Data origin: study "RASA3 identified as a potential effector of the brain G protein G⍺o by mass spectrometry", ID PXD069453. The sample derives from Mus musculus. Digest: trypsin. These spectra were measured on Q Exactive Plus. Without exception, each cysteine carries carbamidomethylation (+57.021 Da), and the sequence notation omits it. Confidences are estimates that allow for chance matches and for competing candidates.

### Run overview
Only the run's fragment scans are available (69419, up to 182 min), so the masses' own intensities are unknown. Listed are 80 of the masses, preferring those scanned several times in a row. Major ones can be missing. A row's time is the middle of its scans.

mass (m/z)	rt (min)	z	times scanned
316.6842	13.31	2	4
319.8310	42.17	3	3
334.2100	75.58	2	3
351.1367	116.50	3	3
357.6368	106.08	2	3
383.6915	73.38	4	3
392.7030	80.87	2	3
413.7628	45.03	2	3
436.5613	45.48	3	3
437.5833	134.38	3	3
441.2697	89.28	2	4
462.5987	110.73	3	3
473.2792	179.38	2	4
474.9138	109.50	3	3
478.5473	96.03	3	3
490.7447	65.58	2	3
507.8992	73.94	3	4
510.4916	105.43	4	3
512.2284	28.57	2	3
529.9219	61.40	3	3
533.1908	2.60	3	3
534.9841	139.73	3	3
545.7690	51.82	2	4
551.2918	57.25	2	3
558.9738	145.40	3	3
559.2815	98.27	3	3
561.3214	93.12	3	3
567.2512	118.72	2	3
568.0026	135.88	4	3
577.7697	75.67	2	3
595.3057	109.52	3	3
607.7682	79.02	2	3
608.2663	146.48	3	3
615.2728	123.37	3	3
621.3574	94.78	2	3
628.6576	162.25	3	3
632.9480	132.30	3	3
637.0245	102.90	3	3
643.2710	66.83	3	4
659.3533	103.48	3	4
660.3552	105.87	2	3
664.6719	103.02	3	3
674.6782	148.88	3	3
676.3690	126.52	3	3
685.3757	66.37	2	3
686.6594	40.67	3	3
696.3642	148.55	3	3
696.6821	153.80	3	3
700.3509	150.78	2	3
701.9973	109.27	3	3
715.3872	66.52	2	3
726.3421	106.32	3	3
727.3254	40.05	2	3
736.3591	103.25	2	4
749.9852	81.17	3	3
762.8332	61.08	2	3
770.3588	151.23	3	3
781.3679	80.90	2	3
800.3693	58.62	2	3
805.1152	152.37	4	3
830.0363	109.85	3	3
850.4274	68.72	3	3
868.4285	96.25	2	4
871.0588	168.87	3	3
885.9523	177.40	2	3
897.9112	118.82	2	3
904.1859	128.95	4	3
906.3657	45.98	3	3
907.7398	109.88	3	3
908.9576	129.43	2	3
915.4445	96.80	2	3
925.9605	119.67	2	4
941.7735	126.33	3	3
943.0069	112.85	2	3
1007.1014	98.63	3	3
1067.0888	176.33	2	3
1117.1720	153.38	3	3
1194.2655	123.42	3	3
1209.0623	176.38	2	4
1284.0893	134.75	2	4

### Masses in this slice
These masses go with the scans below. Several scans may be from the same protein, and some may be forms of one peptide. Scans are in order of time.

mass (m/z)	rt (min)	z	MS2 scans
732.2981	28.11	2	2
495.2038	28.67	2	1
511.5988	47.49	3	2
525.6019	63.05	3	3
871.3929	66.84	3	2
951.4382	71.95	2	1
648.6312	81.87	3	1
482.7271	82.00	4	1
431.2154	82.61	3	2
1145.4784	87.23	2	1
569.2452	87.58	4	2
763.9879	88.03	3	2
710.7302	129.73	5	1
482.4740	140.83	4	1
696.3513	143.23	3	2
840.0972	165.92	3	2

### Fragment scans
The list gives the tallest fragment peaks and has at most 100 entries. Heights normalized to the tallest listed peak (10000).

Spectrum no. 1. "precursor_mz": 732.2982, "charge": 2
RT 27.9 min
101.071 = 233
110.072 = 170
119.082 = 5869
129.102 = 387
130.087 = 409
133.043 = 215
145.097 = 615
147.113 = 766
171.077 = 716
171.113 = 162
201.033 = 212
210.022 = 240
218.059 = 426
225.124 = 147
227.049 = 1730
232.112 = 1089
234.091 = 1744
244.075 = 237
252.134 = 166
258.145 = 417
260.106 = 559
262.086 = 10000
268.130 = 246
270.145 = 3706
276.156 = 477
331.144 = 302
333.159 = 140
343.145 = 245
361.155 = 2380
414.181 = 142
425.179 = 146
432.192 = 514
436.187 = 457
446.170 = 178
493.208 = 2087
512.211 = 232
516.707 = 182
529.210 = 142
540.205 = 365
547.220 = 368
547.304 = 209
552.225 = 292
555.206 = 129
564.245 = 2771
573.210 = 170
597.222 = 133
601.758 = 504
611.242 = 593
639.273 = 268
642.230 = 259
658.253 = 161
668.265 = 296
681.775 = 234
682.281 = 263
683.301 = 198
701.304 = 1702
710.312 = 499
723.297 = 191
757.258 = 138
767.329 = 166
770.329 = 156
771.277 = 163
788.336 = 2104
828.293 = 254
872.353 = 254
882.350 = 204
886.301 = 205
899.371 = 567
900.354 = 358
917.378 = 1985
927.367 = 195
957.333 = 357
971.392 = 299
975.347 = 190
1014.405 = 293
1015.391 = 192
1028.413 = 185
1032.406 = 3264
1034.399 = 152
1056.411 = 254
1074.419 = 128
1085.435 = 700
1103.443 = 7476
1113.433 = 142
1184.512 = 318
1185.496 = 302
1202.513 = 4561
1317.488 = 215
Putative peptide: TCVADESHAGCEK, 99%
Protein: Albumin (ALB, P02769, Bos taurus), a common contaminant
Ion assignments:
110.07	immonium H
129.10	y(1)-18
130.09	y(1)-17
133.04	immonium C(cam)
147.11	y(1)
171.11	int(VA)
218.06	int(GC)
232.11	int(CV-28)
234.09	a(2)
244.08	b(2)-18
258.15	y(2)-18
260.11	int(CV)
262.09	b(2)
276.16	y(2)
331.14	int(CVA)
333.16	a(3)
343.15	b(3)-18
361.16	b(3)
414.18	b(4)-18
425.18	int(ESHA)
432.19	b(4)
436.19	y(3)
446.17	int(CVAD)
493.21	y(4)
516.71	y(9)(2+)
529.21	b(5)-18
547.22	b(5)
552.23	y(10)(2+)
564.25	y(5)
601.76	y(11)(2+)
658.25	b(6)-18
681.78	y(12)(2+)
682.28	y(12)(2+) iso1
701.30	y(6)
723.30	p-18(2+)
770.33	y(7)-18
788.34	y(7)
872.35	a(8)
882.35	b(8)-18
899.37	y(8)-18
900.35	b(8)
917.38	y(8)
971.39	b(9)
1014.41	y(9)-18
1028.41	b(10)
1032.41	y(9)
1085.44	y(10)-18
1103.44	y(10)
1184.51	y(11)-18
1185.50	y(11)-17
1202.51	y(11)
1317.49	b(12)

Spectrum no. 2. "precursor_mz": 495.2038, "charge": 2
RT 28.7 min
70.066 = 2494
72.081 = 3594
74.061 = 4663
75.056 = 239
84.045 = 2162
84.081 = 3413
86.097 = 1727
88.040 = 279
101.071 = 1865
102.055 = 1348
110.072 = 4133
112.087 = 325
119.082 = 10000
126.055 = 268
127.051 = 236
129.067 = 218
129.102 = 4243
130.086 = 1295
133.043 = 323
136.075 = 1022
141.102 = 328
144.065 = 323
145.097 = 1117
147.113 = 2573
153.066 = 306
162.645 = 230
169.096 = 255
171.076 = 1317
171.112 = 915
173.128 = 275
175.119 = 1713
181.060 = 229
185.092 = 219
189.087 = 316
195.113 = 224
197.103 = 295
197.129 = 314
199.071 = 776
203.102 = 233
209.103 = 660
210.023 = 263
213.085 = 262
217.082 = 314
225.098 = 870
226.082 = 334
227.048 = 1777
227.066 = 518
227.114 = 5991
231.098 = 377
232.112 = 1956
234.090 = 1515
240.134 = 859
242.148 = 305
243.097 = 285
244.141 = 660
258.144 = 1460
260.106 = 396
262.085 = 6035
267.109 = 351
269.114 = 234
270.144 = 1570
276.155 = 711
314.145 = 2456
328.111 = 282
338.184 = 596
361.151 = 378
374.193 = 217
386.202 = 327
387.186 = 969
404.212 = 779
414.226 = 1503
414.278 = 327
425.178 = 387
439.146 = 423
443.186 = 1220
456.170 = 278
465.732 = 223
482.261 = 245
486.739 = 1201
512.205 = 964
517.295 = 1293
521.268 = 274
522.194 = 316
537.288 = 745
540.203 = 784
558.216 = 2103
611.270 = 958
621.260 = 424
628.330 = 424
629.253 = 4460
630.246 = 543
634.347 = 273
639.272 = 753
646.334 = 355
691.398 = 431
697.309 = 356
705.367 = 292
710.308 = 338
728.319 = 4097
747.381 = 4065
Against scan 1, the neutral mass is about 474.19 Da lighter. The peaks in common include scan 1's b(2) and b(3). Moved by the same mass: that scan's y(6) to 227.11 (y(2) here), y(7) to 314.15 (y(3) here), y(8) to 443.19 (y(4) here), y(9) to 558.22 (y(5) here), y(10) to 629.25 (y(6) here).
Putative peptide: TCVADESHA, 99%
Protein: Albumin (ALB, P02769, Bos taurus), a common contaminant
Ion assignments:
72.08	immonium V
74.06	a(1)
84.05	immonium E-18
88.04	immonium D
102.06	immonium E
110.07	immonium H
133.04	immonium C(cam)
209.10	y(2)-18
227.11	y(2)
234.09	a(2)
262.09	b(2)
314.15	y(3)
361.15	b(3)
425.18	y(4)-18
443.19	y(4)
540.20	y(5)-18
558.22	y(5)
629.25	y(6)
710.31	y(7)-18
728.32	y(7)

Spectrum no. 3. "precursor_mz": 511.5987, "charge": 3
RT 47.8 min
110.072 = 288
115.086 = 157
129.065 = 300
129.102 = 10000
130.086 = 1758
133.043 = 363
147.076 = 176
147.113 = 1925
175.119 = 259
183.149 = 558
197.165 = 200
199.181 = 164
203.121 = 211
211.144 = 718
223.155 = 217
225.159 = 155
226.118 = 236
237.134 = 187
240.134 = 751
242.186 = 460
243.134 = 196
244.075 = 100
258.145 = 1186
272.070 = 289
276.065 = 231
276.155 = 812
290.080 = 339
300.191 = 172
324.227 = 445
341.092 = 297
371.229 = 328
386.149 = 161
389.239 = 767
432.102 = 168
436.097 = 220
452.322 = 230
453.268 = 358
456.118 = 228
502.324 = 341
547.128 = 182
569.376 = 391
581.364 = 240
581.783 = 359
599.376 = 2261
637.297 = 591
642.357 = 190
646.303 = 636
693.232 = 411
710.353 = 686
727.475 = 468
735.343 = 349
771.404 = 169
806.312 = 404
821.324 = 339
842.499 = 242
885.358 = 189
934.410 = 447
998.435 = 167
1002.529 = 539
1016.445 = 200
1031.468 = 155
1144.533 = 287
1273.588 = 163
Putative peptide: LKECCDKPLLEK, 99%
Protein: Albumin (ALB, P02769, Bos taurus), a common contaminant
Ion assignments:
129.10	y(1)-18
130.09	y(1)-17
133.04	immonium C(cam)
147.11	y(1)
183.15	int(PL-28)
211.14	int(PL)
225.16	b(2)-17
242.19	b(2)
243.13	int(LE)
258.15	y(2)-18
272.07	int(EC-18)
276.07	int(CD)
276.16	y(2)
290.08	int(EC)
300.19	y(5)(2+)
324.23	int(PLL)
371.23	b(3)
389.24	y(3)
436.10	int(CCD)
452.32	int(KPLL)
453.27	int(PLLE)
502.32	y(4)
581.36	y(5)-18
581.78	y(9)(2+)
599.38	y(5)
637.30	y(10)-18(2+)
646.30	y(10)(2+)
710.35	y(11)(2+)
727.48	y(6)
806.31	b(6)
842.50	y(7)
934.41	b(7)
1002.53	y(8)
1031.47	b(8)
1273.59	y(10)-18

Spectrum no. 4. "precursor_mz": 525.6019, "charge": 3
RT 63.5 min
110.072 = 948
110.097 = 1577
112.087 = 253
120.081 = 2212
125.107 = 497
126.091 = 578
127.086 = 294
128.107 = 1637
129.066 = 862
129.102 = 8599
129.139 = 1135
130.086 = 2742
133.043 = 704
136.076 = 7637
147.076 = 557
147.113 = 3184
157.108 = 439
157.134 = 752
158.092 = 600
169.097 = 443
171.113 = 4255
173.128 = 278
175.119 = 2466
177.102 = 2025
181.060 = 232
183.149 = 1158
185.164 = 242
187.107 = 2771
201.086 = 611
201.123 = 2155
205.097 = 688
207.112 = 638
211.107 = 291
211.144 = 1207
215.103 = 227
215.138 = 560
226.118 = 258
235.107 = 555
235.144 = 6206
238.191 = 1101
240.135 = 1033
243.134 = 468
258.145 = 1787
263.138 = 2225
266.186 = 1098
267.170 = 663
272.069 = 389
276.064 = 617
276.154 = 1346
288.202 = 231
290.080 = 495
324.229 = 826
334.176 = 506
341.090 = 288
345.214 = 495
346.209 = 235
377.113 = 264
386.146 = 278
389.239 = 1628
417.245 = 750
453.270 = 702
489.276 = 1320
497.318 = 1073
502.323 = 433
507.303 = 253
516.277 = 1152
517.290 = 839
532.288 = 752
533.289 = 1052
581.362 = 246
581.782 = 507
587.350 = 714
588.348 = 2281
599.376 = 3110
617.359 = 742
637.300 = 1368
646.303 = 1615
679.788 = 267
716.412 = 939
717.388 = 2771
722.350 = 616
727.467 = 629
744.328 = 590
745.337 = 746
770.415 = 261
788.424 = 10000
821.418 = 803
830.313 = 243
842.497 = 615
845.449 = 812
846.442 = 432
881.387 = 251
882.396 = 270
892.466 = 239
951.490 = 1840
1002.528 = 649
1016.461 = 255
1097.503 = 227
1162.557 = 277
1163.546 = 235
Relative to scan 3, the neutral mass is about 42.01 Da heavier. The peaks in common include that scan's y(3), y(4), y(5), y(6), y(7), y(8), y(9)(2+) and y(10)(2+).
Putative peptide: [Acetyl]-LKECCDKPLLEK, 85%
Protein: Albumin (ALB, P02769, Bos taurus), a common contaminant
Ion assignments:
128.11	a(1)
129.10	y(1)-18
130.09	y(1)-17
133.04	immonium C(cam)
147.11	y(1)
258.15	y(2)-18
266.19	b(2)-18
267.17	b(2)-17
276.15	y(2)
389.24	y(3)
502.32	y(4)
581.36	y(5)-18
581.78	y(9)(2+)
599.38	y(5)
637.30	y(10)-18(2+)
646.30	y(10)(2+)
727.47	y(6)
830.31	b(6)-18
842.50	y(7)
1002.53	y(8)
1162.56	y(9)

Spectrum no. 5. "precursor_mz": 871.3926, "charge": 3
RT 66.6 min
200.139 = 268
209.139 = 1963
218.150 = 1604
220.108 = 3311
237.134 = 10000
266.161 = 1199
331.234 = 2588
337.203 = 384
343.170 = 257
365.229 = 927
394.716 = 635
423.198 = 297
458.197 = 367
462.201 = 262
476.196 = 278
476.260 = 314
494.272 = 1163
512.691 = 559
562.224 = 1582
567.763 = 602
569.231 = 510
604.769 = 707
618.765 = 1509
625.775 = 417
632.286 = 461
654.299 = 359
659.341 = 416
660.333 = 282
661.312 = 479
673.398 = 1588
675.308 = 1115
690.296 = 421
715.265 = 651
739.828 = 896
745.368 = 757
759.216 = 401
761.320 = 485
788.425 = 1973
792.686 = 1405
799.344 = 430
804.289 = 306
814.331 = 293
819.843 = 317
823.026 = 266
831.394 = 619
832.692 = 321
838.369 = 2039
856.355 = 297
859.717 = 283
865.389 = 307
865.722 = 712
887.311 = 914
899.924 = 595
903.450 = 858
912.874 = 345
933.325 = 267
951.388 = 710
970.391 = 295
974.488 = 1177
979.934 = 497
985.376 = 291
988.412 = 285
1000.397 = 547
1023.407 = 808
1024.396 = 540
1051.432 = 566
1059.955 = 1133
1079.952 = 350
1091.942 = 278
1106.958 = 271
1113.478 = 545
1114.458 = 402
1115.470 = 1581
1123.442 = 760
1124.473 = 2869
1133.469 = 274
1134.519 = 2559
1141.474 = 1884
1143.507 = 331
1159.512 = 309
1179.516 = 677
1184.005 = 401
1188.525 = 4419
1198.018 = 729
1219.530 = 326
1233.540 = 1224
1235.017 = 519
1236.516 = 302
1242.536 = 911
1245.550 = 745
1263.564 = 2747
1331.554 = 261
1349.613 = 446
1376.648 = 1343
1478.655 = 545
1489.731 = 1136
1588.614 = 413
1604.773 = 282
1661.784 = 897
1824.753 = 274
Putative peptide: VHKECCHGDLLECADDRADLAK, 99%
Protein: Albumin (ALB, P02769, Bos taurus), a common contaminant
Ion assignments:
200.14	y(2)-18
209.14	a(2)
218.15	y(2)
237.13	b(2)
266.16	int(HK)
331.23	y(3)
337.20	y(6)(2+)
343.17	int(DRA)
365.23	b(3)
394.72	y(7)(2+)
423.20	int(HGDL)
458.20	int(ADDR)
476.20	b(7)(2+)
476.26	b(4)-18
494.27	b(4)
562.22	b(9)(2+)
567.76	y(10)(2+)
618.77	b(10)(2+)
632.29	y(11)(2+)
654.30	b(5)
673.40	y(6)
675.31	b(11)(2+)
739.83	b(12)(2+)
745.37	y(13)(2+)
788.43	y(7)
792.69	y(20)(3+)
814.33	b(6)
819.84	b(13)(2+)
831.39	y(15)(2+)
838.37	y(21)(3+)
865.39	p-18(3+)
865.72	p-17(3+)
899.92	y(16)(2+)
903.45	y(8)
912.87	b(15)(2+)
951.39	b(7)
970.39	b(16)(2+)
974.49	y(9)
979.93	y(17)(2+)
1051.43	y(18)-17(2+)
1059.96	y(18)(2+)
1115.47	y(19)-18(2+)
1123.44	b(9)
1124.47	y(19)(2+)
1134.52	y(10)
1141.47	b(19)(2+)
1179.52	y(20)-18(2+)
1188.53	y(20)(2+)
1198.02	b(20)(2+)
1233.54	b(21)(2+)
1236.52	b(10)
1245.55	y(11)-18
1263.56	y(11)
1349.61	b(11)
1376.65	y(12)
1478.66	b(12)
1489.73	y(13)
1661.78	y(15)
1824.75	b(15)

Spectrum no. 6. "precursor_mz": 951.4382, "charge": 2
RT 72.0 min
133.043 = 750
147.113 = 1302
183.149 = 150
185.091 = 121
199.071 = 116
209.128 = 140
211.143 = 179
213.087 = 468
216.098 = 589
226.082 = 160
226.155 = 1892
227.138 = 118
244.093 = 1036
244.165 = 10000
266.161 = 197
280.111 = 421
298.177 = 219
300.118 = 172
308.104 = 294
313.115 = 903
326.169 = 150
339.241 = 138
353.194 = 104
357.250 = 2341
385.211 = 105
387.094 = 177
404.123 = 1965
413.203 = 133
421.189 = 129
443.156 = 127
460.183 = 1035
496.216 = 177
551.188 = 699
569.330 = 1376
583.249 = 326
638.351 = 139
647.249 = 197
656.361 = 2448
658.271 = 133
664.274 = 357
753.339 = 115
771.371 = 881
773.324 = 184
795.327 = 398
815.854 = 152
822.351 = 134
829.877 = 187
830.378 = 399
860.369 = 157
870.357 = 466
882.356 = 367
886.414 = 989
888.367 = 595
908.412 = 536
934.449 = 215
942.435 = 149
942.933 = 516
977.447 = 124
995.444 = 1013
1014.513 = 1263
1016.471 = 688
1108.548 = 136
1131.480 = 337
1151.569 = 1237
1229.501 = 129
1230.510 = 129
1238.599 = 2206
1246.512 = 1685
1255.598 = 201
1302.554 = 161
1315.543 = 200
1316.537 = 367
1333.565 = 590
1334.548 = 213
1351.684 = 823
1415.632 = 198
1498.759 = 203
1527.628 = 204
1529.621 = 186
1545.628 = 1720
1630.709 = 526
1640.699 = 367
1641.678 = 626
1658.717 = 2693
Putative peptide: NECFLSHKDDSPDLPK, 99%
Protein: Albumin (ALB, P02769, Bos taurus), a common contaminant
Ion assignments:
133.04	immonium C(cam)
147.11	y(1)
183.15	int(LP-28)
185.09	int(SP)
211.14	int(LP)
213.09	int(PD)
216.10	a(2)
226.08	b(2)-18
226.16	y(2)-18
227.14	y(2)-17
244.09	b(2)
244.17	y(2)
266.16	int(HK)
280.11	int(CF-28)
300.12	int(DSP)
308.10	int(CF)
326.17	int(PDL)
339.24	y(3)-18
353.19	int(SHK)
357.25	y(3)
387.09	b(3)-17
404.12	b(3)
413.20	int(SPDL)
421.19	int(CFL)
496.22	int(HKDD)
551.19	b(4)
569.33	y(5)
638.35	y(6)-18
647.25	b(5)-17
656.36	y(6)
658.27	b(11)-18(2+)
664.27	b(5)
773.32	b(13)(2+)
860.37	a(7)
870.36	b(7)-18
886.41	y(8)
888.37	b(7)
942.44	p-18(2+)
942.93	p-17(2+)
1014.51	y(9)
1016.47	b(8)
1131.48	b(9)
1151.57	y(10)
1229.50	b(10)-17
1230.51	b(10)-17 iso1
1238.60	y(11)
1246.51	b(10)
1315.54	b(11)-18
1316.54	b(11)-17
1351.68	y(12)
1498.76	y(13)
1527.63	b(13)-18
1545.63	b(13)
1630.71	a(14)
1640.70	b(14)-18
1641.68	b(14)-17
1658.72	b(14)

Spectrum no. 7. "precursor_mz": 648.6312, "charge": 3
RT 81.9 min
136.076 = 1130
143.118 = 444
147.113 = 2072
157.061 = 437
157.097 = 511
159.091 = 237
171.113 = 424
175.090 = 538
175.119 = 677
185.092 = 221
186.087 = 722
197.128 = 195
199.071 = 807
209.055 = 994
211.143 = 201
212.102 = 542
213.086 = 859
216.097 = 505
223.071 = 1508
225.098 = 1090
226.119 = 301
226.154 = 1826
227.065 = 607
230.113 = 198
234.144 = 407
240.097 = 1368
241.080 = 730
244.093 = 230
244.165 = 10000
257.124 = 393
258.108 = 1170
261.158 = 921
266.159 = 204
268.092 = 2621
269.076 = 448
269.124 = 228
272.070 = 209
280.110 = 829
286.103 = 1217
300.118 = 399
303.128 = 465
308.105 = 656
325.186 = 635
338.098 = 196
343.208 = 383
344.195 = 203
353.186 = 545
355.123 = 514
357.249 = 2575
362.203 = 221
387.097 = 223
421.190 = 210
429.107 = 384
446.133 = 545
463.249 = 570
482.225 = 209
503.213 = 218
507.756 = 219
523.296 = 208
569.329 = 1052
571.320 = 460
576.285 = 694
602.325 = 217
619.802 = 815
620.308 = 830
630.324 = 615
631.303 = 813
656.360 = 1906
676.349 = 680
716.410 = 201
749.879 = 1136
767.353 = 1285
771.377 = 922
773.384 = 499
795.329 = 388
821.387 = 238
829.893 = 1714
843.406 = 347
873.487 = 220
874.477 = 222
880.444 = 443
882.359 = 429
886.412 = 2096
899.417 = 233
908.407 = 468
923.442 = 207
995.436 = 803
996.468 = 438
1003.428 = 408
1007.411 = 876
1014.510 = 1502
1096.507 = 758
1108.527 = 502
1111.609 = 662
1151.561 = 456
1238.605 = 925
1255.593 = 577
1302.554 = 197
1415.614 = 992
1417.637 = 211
Against scan 6, the neutral mass is about 42.01 Da heavier. Recurring here: scan 6's y(2), y(3), y(5), y(6), y(8), y(9), y(10) and y(11). Moved by the same mass: that scan's b(2) to 286.10, b(3) to 446.13.
Putative peptide: [Acetyl]-NECFLSHKDDSPDLPK, 80%
Protein: Albumin (ALB, P02769, Bos taurus), a common contaminant, if the peptide is right
Ion assignments:
147.11	y(1)
157.06	b(1)
157.10	int(SP-28)
185.09	int(SP)
211.14	int(LP)
213.09	int(PD)
225.10	int(SH)
226.15	y(2)-18
244.17	y(2)
258.11	a(2)
261.16	int(FL)
266.16	int(HK)
268.09	b(2)-18
269.08	b(2)-17
280.11	int(CF-28)
286.10	b(2)
300.12	int(DSP)
308.11	int(CF)
357.25	y(3)
421.19	int(CFL)
429.11	b(3)-17
446.13	b(3)
507.76	y(9)(2+)
569.33	y(5)
576.29	y(10)(2+)
619.80	y(11)(2+)
620.31	y(11)(2+) iso1
656.36	y(6)
676.35	y(12)(2+)
749.88	y(13)(2+)
821.39	y(14)-17(2+)
829.89	y(14)(2+)
886.41	y(8)
1014.51	y(9)
1151.56	y(10)
1238.61	y(11)

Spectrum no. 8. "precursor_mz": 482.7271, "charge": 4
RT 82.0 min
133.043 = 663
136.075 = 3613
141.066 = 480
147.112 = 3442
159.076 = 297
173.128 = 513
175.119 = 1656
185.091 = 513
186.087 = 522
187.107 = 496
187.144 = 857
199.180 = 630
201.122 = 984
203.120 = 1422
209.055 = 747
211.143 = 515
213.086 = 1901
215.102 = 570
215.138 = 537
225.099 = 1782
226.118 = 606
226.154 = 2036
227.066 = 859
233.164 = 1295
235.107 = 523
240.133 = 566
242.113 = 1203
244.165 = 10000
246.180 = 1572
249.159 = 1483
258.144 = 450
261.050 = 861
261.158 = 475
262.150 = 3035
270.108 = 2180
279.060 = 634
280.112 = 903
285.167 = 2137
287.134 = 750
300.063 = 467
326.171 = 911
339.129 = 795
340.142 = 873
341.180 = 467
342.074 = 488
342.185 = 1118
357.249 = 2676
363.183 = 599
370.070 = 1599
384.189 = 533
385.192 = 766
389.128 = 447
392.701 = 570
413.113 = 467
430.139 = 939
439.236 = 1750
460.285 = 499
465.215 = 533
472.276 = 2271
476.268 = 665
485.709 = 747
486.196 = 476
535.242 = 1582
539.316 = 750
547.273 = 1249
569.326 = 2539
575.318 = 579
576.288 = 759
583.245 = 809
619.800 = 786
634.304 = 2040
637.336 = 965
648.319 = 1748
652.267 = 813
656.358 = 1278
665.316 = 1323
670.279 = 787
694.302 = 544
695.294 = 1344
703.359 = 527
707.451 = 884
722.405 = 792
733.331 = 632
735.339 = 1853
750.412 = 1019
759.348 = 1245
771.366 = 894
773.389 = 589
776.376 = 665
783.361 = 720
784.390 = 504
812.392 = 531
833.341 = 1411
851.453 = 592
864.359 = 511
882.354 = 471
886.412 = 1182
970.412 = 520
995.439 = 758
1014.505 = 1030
Compared with scan 6, the neutral mass is about 26.02 Da heavier. The peaks in common include scan 6's y(1), y(2), y(3), y(5), y(6), y(8) and y(9). Shifted by that mass: that scan's b(2) to 270.11, b(3) to 430.14.
Putative peptide: [Delta:H(2)C(2)]-NECFLSHKDDSPDLPK, 85%
Protein: Albumin (ALB, P02769, Bos taurus), a common contaminant
Ion assignments:
133.04	immonium C(cam)
141.07	b(1)
147.11	y(1)
226.15	y(2)-18
242.11	a(2)
244.17	y(2)
270.11	b(2)
285.17	y(5)(2+)
326.17	int(PDL)
357.25	y(3)
413.11	b(3)-17
430.14	b(3)
472.28	y(4)
569.33	y(5)
576.29	y(10)(2+)
619.80	y(11)(2+)
656.36	y(6)
886.41	y(8)
1014.51	y(9)

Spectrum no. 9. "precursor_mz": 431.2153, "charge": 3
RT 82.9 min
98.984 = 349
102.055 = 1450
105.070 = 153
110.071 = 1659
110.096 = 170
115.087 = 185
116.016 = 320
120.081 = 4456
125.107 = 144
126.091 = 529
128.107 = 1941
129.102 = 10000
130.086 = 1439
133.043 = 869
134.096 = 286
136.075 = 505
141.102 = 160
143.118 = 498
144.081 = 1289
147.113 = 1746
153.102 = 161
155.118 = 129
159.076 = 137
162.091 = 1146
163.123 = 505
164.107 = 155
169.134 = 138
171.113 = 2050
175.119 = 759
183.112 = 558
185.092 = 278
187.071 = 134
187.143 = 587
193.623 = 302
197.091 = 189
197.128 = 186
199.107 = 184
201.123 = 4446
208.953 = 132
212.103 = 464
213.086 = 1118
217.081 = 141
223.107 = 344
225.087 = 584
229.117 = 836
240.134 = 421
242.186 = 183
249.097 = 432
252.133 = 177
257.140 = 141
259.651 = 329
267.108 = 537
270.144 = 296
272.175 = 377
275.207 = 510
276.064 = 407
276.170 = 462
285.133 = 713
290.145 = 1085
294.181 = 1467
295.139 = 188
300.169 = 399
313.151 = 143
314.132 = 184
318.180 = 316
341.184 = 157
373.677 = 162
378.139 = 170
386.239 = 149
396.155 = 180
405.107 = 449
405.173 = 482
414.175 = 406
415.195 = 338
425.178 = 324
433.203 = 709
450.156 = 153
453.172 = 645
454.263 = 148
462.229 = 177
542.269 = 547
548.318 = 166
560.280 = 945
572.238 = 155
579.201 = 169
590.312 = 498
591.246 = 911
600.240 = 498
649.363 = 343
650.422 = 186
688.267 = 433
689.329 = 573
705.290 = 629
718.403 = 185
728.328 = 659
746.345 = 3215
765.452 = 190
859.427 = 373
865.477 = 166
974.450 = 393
Putative peptide: [Acetyl]-FKDLGEEHFK, 90%
Protein: Albumin (ALB, P02769, Bos taurus), a common contaminant
Ion assignments:
102.06	immonium E
110.07	immonium H
120.08	immonium F
129.10	y(1)-18
130.09	y(1)-17
147.11	y(1)
162.09	a(1)
276.17	y(2)-18
294.18	y(2)
300.17	b(2)-18
318.18	b(2)
373.68	y(6)(2+)
414.18	int(EHF)
415.20	b(3)-18
433.20	b(3)
453.17	int(GEEH)
542.27	y(4)-18
560.28	y(4)
689.33	y(5)
728.33	y(6)-18
746.35	y(6)
859.43	y(7)
974.45	y(8)

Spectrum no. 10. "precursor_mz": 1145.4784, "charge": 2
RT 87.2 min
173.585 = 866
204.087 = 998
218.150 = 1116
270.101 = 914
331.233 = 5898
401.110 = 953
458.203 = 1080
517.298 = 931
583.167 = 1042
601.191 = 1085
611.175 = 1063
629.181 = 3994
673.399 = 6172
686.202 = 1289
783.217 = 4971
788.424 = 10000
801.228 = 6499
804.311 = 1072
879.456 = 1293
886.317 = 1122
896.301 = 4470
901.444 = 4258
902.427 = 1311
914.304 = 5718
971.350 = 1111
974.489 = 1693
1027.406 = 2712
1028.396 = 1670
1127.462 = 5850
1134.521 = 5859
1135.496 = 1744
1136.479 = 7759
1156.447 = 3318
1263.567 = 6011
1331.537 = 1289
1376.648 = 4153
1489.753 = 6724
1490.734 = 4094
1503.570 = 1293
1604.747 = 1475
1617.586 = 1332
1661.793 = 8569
Against scan 5, the neutral mass is about 322.21 Da lighter. Recurring here: that scan's y(6), y(7), y(9), y(10), y(11), y(12), y(13) and y(15). Shifted by that mass: scan 5's b(7) to 629.18 (b(4) here), b(9) to 801.23 (b(6) here), b(10) to 914.30 (b(7) here), b(11) to 1027.41 (b(8) here), b(12) to 1156.45 (b(9) here).
Putative peptide: [Acetyl]-ECCHGDLLECADDRADLAK, 90%
Protein: Albumin (ALB, P02769, Bos taurus), a common contaminant
Ion assignments:
218.15	y(2)
331.23	y(3)
517.30	y(5)
611.18	b(4)-18
629.18	b(4)
673.40	y(6)
686.20	b(5)
783.22	b(6)-18
788.42	y(7)
801.23	b(6)
886.32	a(7)
896.30	b(7)-18
914.30	b(7)
971.35	b(16)-18(2+)
974.49	y(9)
1027.41	b(8)
1028.40	b(17)-17(2+)
1134.52	y(10)
1136.48	p-18(2+)
1156.45	b(9)
1263.57	y(11)
1376.65	y(12)
1489.75	y(13)
1604.75	y(14)
1617.59	b(13)
1661.79	y(15)

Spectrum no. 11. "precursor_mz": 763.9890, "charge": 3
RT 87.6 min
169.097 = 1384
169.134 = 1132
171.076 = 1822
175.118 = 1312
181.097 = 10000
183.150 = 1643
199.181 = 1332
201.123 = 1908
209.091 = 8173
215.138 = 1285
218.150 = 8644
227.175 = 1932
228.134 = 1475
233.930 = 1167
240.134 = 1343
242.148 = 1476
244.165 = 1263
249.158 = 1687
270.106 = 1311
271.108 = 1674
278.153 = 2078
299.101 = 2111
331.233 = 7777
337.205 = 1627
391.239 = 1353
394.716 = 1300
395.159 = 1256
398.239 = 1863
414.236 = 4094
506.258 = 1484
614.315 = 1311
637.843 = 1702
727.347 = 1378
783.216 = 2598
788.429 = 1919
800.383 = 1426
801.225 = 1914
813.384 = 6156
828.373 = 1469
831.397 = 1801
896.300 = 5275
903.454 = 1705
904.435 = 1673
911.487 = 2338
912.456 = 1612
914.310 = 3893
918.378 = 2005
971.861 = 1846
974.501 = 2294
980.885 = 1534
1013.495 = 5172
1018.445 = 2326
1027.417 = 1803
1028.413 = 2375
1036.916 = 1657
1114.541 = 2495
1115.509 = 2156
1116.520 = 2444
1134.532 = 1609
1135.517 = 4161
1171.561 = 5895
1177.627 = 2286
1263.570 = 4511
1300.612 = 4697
Same neutral mass as scan 10, in a different charge state and at about the same time. The peaks in common include that scan's b(7), b(8), y(2), y(3), y(7), y(9), y(10) and y(11).
Putative peptide: [Acetyl]-ECCHGDLLECADDRADLAK, 85%
Protein: Albumin (ALB, P02769, Bos taurus), a common contaminant
Ion assignments:
201.12	y(2)-17
218.15	y(2)
331.23	y(3)
337.21	y(6)(2+)
394.72	y(7)(2+)
783.22	b(6)-18
788.43	y(7)
801.23	b(6)
831.40	y(15)(2+)
896.30	b(7)-18
903.45	y(8)
914.31	b(7)
971.86	b(16)-17(2+)
974.50	y(9)
1027.42	b(8)
1028.41	b(17)-17(2+)
1036.92	b(17)(2+)
1116.52	y(10)-18
1134.53	y(10)
1263.57	y(11)

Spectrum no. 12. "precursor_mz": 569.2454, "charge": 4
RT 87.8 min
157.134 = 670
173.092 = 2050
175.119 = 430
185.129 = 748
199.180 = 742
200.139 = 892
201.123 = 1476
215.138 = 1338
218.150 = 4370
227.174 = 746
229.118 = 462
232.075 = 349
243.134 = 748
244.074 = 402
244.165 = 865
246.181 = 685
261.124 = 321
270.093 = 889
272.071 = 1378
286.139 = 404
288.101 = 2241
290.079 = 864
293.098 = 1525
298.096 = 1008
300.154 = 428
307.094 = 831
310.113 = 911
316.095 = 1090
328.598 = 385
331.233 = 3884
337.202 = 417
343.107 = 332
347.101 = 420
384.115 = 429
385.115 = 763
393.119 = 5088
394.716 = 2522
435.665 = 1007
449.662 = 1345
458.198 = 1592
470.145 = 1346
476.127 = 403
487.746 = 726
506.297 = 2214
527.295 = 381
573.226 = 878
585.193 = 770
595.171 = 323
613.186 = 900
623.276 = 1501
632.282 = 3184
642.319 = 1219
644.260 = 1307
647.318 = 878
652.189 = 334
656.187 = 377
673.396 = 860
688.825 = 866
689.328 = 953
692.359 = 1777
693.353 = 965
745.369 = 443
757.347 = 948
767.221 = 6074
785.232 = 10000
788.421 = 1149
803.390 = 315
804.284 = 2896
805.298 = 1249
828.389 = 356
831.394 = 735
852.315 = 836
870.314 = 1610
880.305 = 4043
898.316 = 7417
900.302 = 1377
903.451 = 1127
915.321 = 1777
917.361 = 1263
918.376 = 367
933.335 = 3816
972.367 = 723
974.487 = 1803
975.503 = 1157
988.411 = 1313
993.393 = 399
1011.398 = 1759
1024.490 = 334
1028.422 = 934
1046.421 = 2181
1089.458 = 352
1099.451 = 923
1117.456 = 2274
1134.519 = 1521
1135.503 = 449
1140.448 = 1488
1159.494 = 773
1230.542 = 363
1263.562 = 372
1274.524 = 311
Compared with scan 10, the neutral mass is about 15.99 Da lighter. The peaks in common include scan 10's y(2), y(3), y(6), y(7), y(9), y(10) and y(11). Shifted by that mass: that scan's b(4) to 613.19, b(6) to 785.23, b(7) to 898.32, b(8) to 1011.40, b(9) to 1140.45.
Putative peptide: [Delta:H(2)C(2)]-ECCHGDLLECADDRADLAK, 85%
Protein: Albumin (ALB, P02769, Bos taurus), a common contaminant
Ion assignments:
157.13	int(LA-28)
185.13	int(LA)
199.18	int(LL-28)
200.14	y(2)-18
201.12	y(2)-17
215.14	int(LE-28)
218.15	y(2)
227.17	int(LL)
229.12	int(DL)
232.08	int(CA)
243.13	int(LE)
272.07	int(EC-18)
286.14	int(GDL)
288.10	a(2)
290.08	int(EC)
298.10	int(CH)
300.15	int(ADL)
307.09	b(4)(2+)
310.11	int(HGD)
316.10	b(2)
331.23	y(3)
337.20	y(6)(2+)
347.10	int(CAD)
384.12	b(6)-18(2+)
393.12	b(6)(2+)
394.72	y(7)(2+)
449.66	b(7)(2+)
458.20	int(ADDR)
470.15	int(CHGD)
476.13	b(3)
487.75	y(9)(2+)
585.19	a(4)
595.17	b(4)-18
613.19	b(4)
623.28	y(11)-18(2+)
632.28	y(11)(2+)
652.19	b(5)-18
673.40	y(6)
688.83	y(12)(2+)
689.33	y(12)(2+) iso1
745.37	y(13)(2+)
767.22	b(6)-18
785.23	b(6)
788.42	y(7)
831.39	y(15)(2+)
880.31	b(7)-18
898.32	b(7)
903.45	y(8)
972.37	b(16)(2+)
974.49	y(9)
993.39	b(8)-18
1011.40	b(8)
1134.52	y(10)
1140.45	b(9)
1263.56	y(11)

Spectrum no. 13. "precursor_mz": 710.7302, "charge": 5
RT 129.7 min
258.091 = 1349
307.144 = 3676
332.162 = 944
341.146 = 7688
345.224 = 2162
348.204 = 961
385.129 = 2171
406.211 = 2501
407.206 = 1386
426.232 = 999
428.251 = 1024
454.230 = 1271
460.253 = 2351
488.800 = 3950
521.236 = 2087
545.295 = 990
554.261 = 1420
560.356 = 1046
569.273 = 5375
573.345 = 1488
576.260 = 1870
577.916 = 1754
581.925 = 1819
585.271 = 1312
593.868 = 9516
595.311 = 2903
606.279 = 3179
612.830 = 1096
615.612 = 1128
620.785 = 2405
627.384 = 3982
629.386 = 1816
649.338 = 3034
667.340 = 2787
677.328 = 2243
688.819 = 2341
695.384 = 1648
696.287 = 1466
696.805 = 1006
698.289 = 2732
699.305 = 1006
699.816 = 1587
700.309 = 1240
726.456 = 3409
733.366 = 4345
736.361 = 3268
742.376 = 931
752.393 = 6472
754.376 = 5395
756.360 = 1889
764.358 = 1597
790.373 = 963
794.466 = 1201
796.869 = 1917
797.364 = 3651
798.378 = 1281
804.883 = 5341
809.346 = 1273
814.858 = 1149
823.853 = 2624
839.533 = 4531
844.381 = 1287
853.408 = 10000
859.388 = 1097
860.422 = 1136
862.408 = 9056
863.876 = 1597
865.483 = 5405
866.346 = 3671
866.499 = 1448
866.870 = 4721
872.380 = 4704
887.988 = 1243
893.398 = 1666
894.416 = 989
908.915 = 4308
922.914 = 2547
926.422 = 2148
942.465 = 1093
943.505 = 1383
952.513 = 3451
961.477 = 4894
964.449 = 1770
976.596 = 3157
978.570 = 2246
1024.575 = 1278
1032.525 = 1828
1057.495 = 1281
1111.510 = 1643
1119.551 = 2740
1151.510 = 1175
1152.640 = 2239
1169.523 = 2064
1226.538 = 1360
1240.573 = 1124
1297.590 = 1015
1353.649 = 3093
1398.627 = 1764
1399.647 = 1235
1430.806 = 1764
Putative peptide: SHCIAEVEKDAIPENLPPLTADFAEDKDVCK plus a calcium ion in place of two protons (+37.947 Da), site not determined, 90%
Protein: Albumin (ALB, P02769, Bos taurus), a common contaminant
Ion assignments:
307.14	y(2)
385.13	b(3)
406.21	y(3)
428.25	int(KDAI)
521.24	y(4)
569.27	y(15)(3+)
576.26	b(10)-18(2+)
577.92	b(15)(3+)
585.27	b(10)(2+)
595.31	int(PPLTAD)
615.61	b(16)(3+)
620.79	b(11)(2+)
649.34	y(5)
677.33	b(12)(2+)
698.29	b(6)
699.82	y(12)(2+)
756.36	y(13)(2+)
764.36	y(6)
797.36	b(7)
804.88	y(14)(2+)
809.35	b(14)(2+)
853.41	y(15)(2+)
893.40	y(7)
922.91	b(16)(2+)
926.42	b(8)
964.45	y(8)
1111.51	y(9)
1151.51	b(10)-18
1169.52	b(10)
1226.54	y(10)
1240.57	b(11)
1297.59	y(11)
1353.65	b(12)
1398.63	y(12)

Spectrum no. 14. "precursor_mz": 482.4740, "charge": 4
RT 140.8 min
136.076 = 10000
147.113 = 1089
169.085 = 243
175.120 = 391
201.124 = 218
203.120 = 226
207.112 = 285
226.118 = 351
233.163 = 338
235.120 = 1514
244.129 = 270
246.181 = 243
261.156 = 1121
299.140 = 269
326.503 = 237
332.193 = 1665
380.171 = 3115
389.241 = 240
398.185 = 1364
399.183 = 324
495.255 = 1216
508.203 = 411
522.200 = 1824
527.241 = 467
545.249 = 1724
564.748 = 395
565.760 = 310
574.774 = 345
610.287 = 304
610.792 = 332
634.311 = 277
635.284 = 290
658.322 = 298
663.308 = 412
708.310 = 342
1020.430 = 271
Putative peptide: HPYFYAPELLYYANK and a calcium ion in place of two protons (+37.947 Da), position not fixed by the fragments, 90%
Protein: Albumin (ALB, P02769, Bos taurus), a common contaminant
Ion assignments:
136.08	immonium Y
147.11	y(1)
235.12	b(2)
244.13	y(2)-17
261.16	y(2)
332.19	y(3)
380.17	b(3)-18
398.19	b(3)
495.26	y(4)
522.20	b(8)(2+)
527.24	b(4)-18
545.25	b(4)
565.76	y(9)-18(2+)
574.77	y(9)(2+)
610.29	y(10)(2+)
610.79	y(10)(2+) iso1
635.28	b(10)(2+)
658.32	y(5)
708.31	b(5)

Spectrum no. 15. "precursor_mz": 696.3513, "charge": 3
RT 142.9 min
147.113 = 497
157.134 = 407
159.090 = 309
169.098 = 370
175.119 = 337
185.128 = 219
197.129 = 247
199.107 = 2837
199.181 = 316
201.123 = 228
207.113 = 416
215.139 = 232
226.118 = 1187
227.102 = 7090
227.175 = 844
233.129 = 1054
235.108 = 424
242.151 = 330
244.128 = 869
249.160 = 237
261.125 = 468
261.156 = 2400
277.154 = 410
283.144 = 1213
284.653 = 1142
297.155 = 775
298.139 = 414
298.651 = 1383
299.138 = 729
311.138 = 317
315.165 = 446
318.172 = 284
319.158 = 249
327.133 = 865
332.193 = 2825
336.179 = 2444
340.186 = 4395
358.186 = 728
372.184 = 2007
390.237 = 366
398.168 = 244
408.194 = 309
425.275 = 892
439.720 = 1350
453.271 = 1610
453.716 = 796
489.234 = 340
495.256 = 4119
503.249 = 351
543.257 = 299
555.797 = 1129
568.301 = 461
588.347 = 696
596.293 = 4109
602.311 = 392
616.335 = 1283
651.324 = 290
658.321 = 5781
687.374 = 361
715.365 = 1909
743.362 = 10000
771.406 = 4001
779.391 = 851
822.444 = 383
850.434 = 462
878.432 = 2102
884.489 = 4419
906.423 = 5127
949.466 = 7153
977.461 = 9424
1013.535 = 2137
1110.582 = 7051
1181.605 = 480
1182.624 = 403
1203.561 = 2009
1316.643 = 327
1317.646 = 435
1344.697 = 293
Against scan 14, this peptide measures about 160.17 Da heavier. Shared peaks include scan 14's y(1), y(2), y(3), y(4) and y(5). Shifted by that mass, divided by the ion's charge: that scan's b(10)(2+) to 715.37 (b(11)(2+) here).
Putative peptide: [Acetyl]-RHPYFYAPELLYYANK, 85%
Protein: Albumin (ALB, P02769, Bos taurus), a common contaminant
Ion assignments:
147.11	y(1)
169.10	int(AP)
199.11	int(PE-28)
199.18	int(LL-28)
207.11	int(YA-28)
227.10	int(PE)
227.18	int(LL)
233.13	int(PY-28)
235.11	int(YA)
244.13	y(2)-17
249.16	int(LY-28)
261.13	int(PY)
261.16	y(2)
277.15	int(LY)
283.14	int(YF-28)
298.14	int(APE)
298.65	b(4)(2+)
299.14	int(YY-28)
311.14	int(YF)
315.17	y(3)-17
327.13	int(YY)
332.19	y(3)
336.18	b(2)
340.19	int(PEL)
372.18	b(5)(2+)
390.24	int(LLY)
408.19	int(PYF)
453.27	int(PELL)
453.72	b(6)(2+)
489.23	b(7)(2+)
495.26	y(4)
555.80	y(9)(2+)
568.30	a(4)
596.29	b(4)
616.34	int(PELLY)
658.32	y(5)
715.37	b(11)(2+)
743.36	b(5)
771.41	y(6)
878.43	b(13)(2+)
884.49	y(7)
906.42	b(6)
949.47	a(7)
977.46	b(7)
1013.54	y(8)
1110.58	y(9)
1203.56	b(9)
1316.64	b(10)
1317.65	b(10) iso1
1344.70	y(11)

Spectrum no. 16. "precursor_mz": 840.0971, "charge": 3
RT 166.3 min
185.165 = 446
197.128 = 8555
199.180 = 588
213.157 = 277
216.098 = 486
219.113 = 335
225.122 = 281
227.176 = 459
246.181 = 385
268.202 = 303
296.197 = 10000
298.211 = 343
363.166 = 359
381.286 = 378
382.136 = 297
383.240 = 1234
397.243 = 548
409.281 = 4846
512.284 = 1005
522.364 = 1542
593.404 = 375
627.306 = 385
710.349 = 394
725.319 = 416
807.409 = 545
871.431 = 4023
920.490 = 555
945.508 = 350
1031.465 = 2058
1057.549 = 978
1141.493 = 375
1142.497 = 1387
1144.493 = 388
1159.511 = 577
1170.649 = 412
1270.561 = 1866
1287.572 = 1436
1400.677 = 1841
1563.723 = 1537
Putative peptide: [Delta:H(2)C(2)]-GLVLIAFSQYLQQCPFDEHVK, 90%
Protein: Albumin (ALB, P02769, Bos taurus), a common contaminant
Ion assignments:
197.13	b(2)
199.18	int(LI-28)
216.10	int(SQ)
219.11	int(AF)
227.18	int(LI)
246.18	y(2)
268.20	a(3)
296.20	b(3)
298.21	int(LIA)
363.17	int(FSQ)
381.29	a(4)
382.14	int(DEH)
383.24	y(3)
409.28	b(4)
512.28	y(4)
522.36	b(5)
593.40	b(6)
627.31	y(5)
871.43	y(7)
1031.47	y(8)
1142.50	y(9)-17
1159.51	y(9)
1270.56	y(10)-17
1287.57	y(10)
1400.68	y(11)
1563.72	y(12)

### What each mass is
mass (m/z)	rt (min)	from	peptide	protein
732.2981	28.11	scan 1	TCVADESHAGCEK	ALB of Bos taurus, a contaminant
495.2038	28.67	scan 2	TCVADESHA	ALB of Bos taurus, a contaminant
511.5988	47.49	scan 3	LKECCDKPLLEK	ALB of Bos taurus, a contaminant
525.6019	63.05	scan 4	[Acetyl]-LKECCDKPLLEK	ALB of Bos taurus, a contaminant
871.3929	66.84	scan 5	VHKECCHGDLLECADDRADLAK	ALB of Bos taurus, a contaminant
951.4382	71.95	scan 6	NECFLSHKDDSPDLPK	ALB of Bos taurus, a contaminant
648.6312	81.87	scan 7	[Acetyl]-NECFLSHKDDSPDLPK (uncertain)	ALB of Bos taurus, a contaminant, if the peptide is right
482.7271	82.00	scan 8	[Delta:H(2)C(2)]-NECFLSHKDDSPDLPK	ALB of Bos taurus, a contaminant
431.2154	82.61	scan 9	[Acetyl]-FKDLGEEHFK	ALB of Bos taurus, a contaminant
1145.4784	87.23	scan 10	[Acetyl]-ECCHGDLLECADDRADLAK	ALB of Bos taurus, a contaminant
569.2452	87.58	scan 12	[Delta:H(2)C(2)]-ECCHGDLLECADDRADLAK	ALB of Bos taurus, a contaminant
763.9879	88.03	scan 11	[Acetyl]-ECCHGDLLECADDRADLAK	ALB of Bos taurus, a contaminant
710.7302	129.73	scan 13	SHCIAEVEKDAIPENLPPLTADFAEDKDVCK, carrying a calcium ion in place of two protons (+37.947 Da) at an undetermined site	ALB of Bos taurus, a contaminant
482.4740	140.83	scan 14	HPYFYAPELLYYANK plus a calcium ion in place of two protons (+37.947 Da), site not determined	ALB of Bos taurus, a contaminant
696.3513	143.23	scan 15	[Acetyl]-RHPYFYAPELLYYANK	ALB of Bos taurus, a contaminant
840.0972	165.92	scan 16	[Delta:H(2)C(2)]-GLVLIAFSQYLQQCPFDEHVK	ALB of Bos taurus, a contaminant

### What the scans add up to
- Scans 1, 2, 3, 4, 5, 6, 8, 9, 10, 11, 12, 13, 14, 15 and 16: 11 peptides of Albumin (ALB, P02769, Bos taurus), a common contaminant. These scans cover residues 35-65, 76-88, 123-138, 168-183, 264-285 and 298-340 of its 607 residues. Scan 7 may belong here too.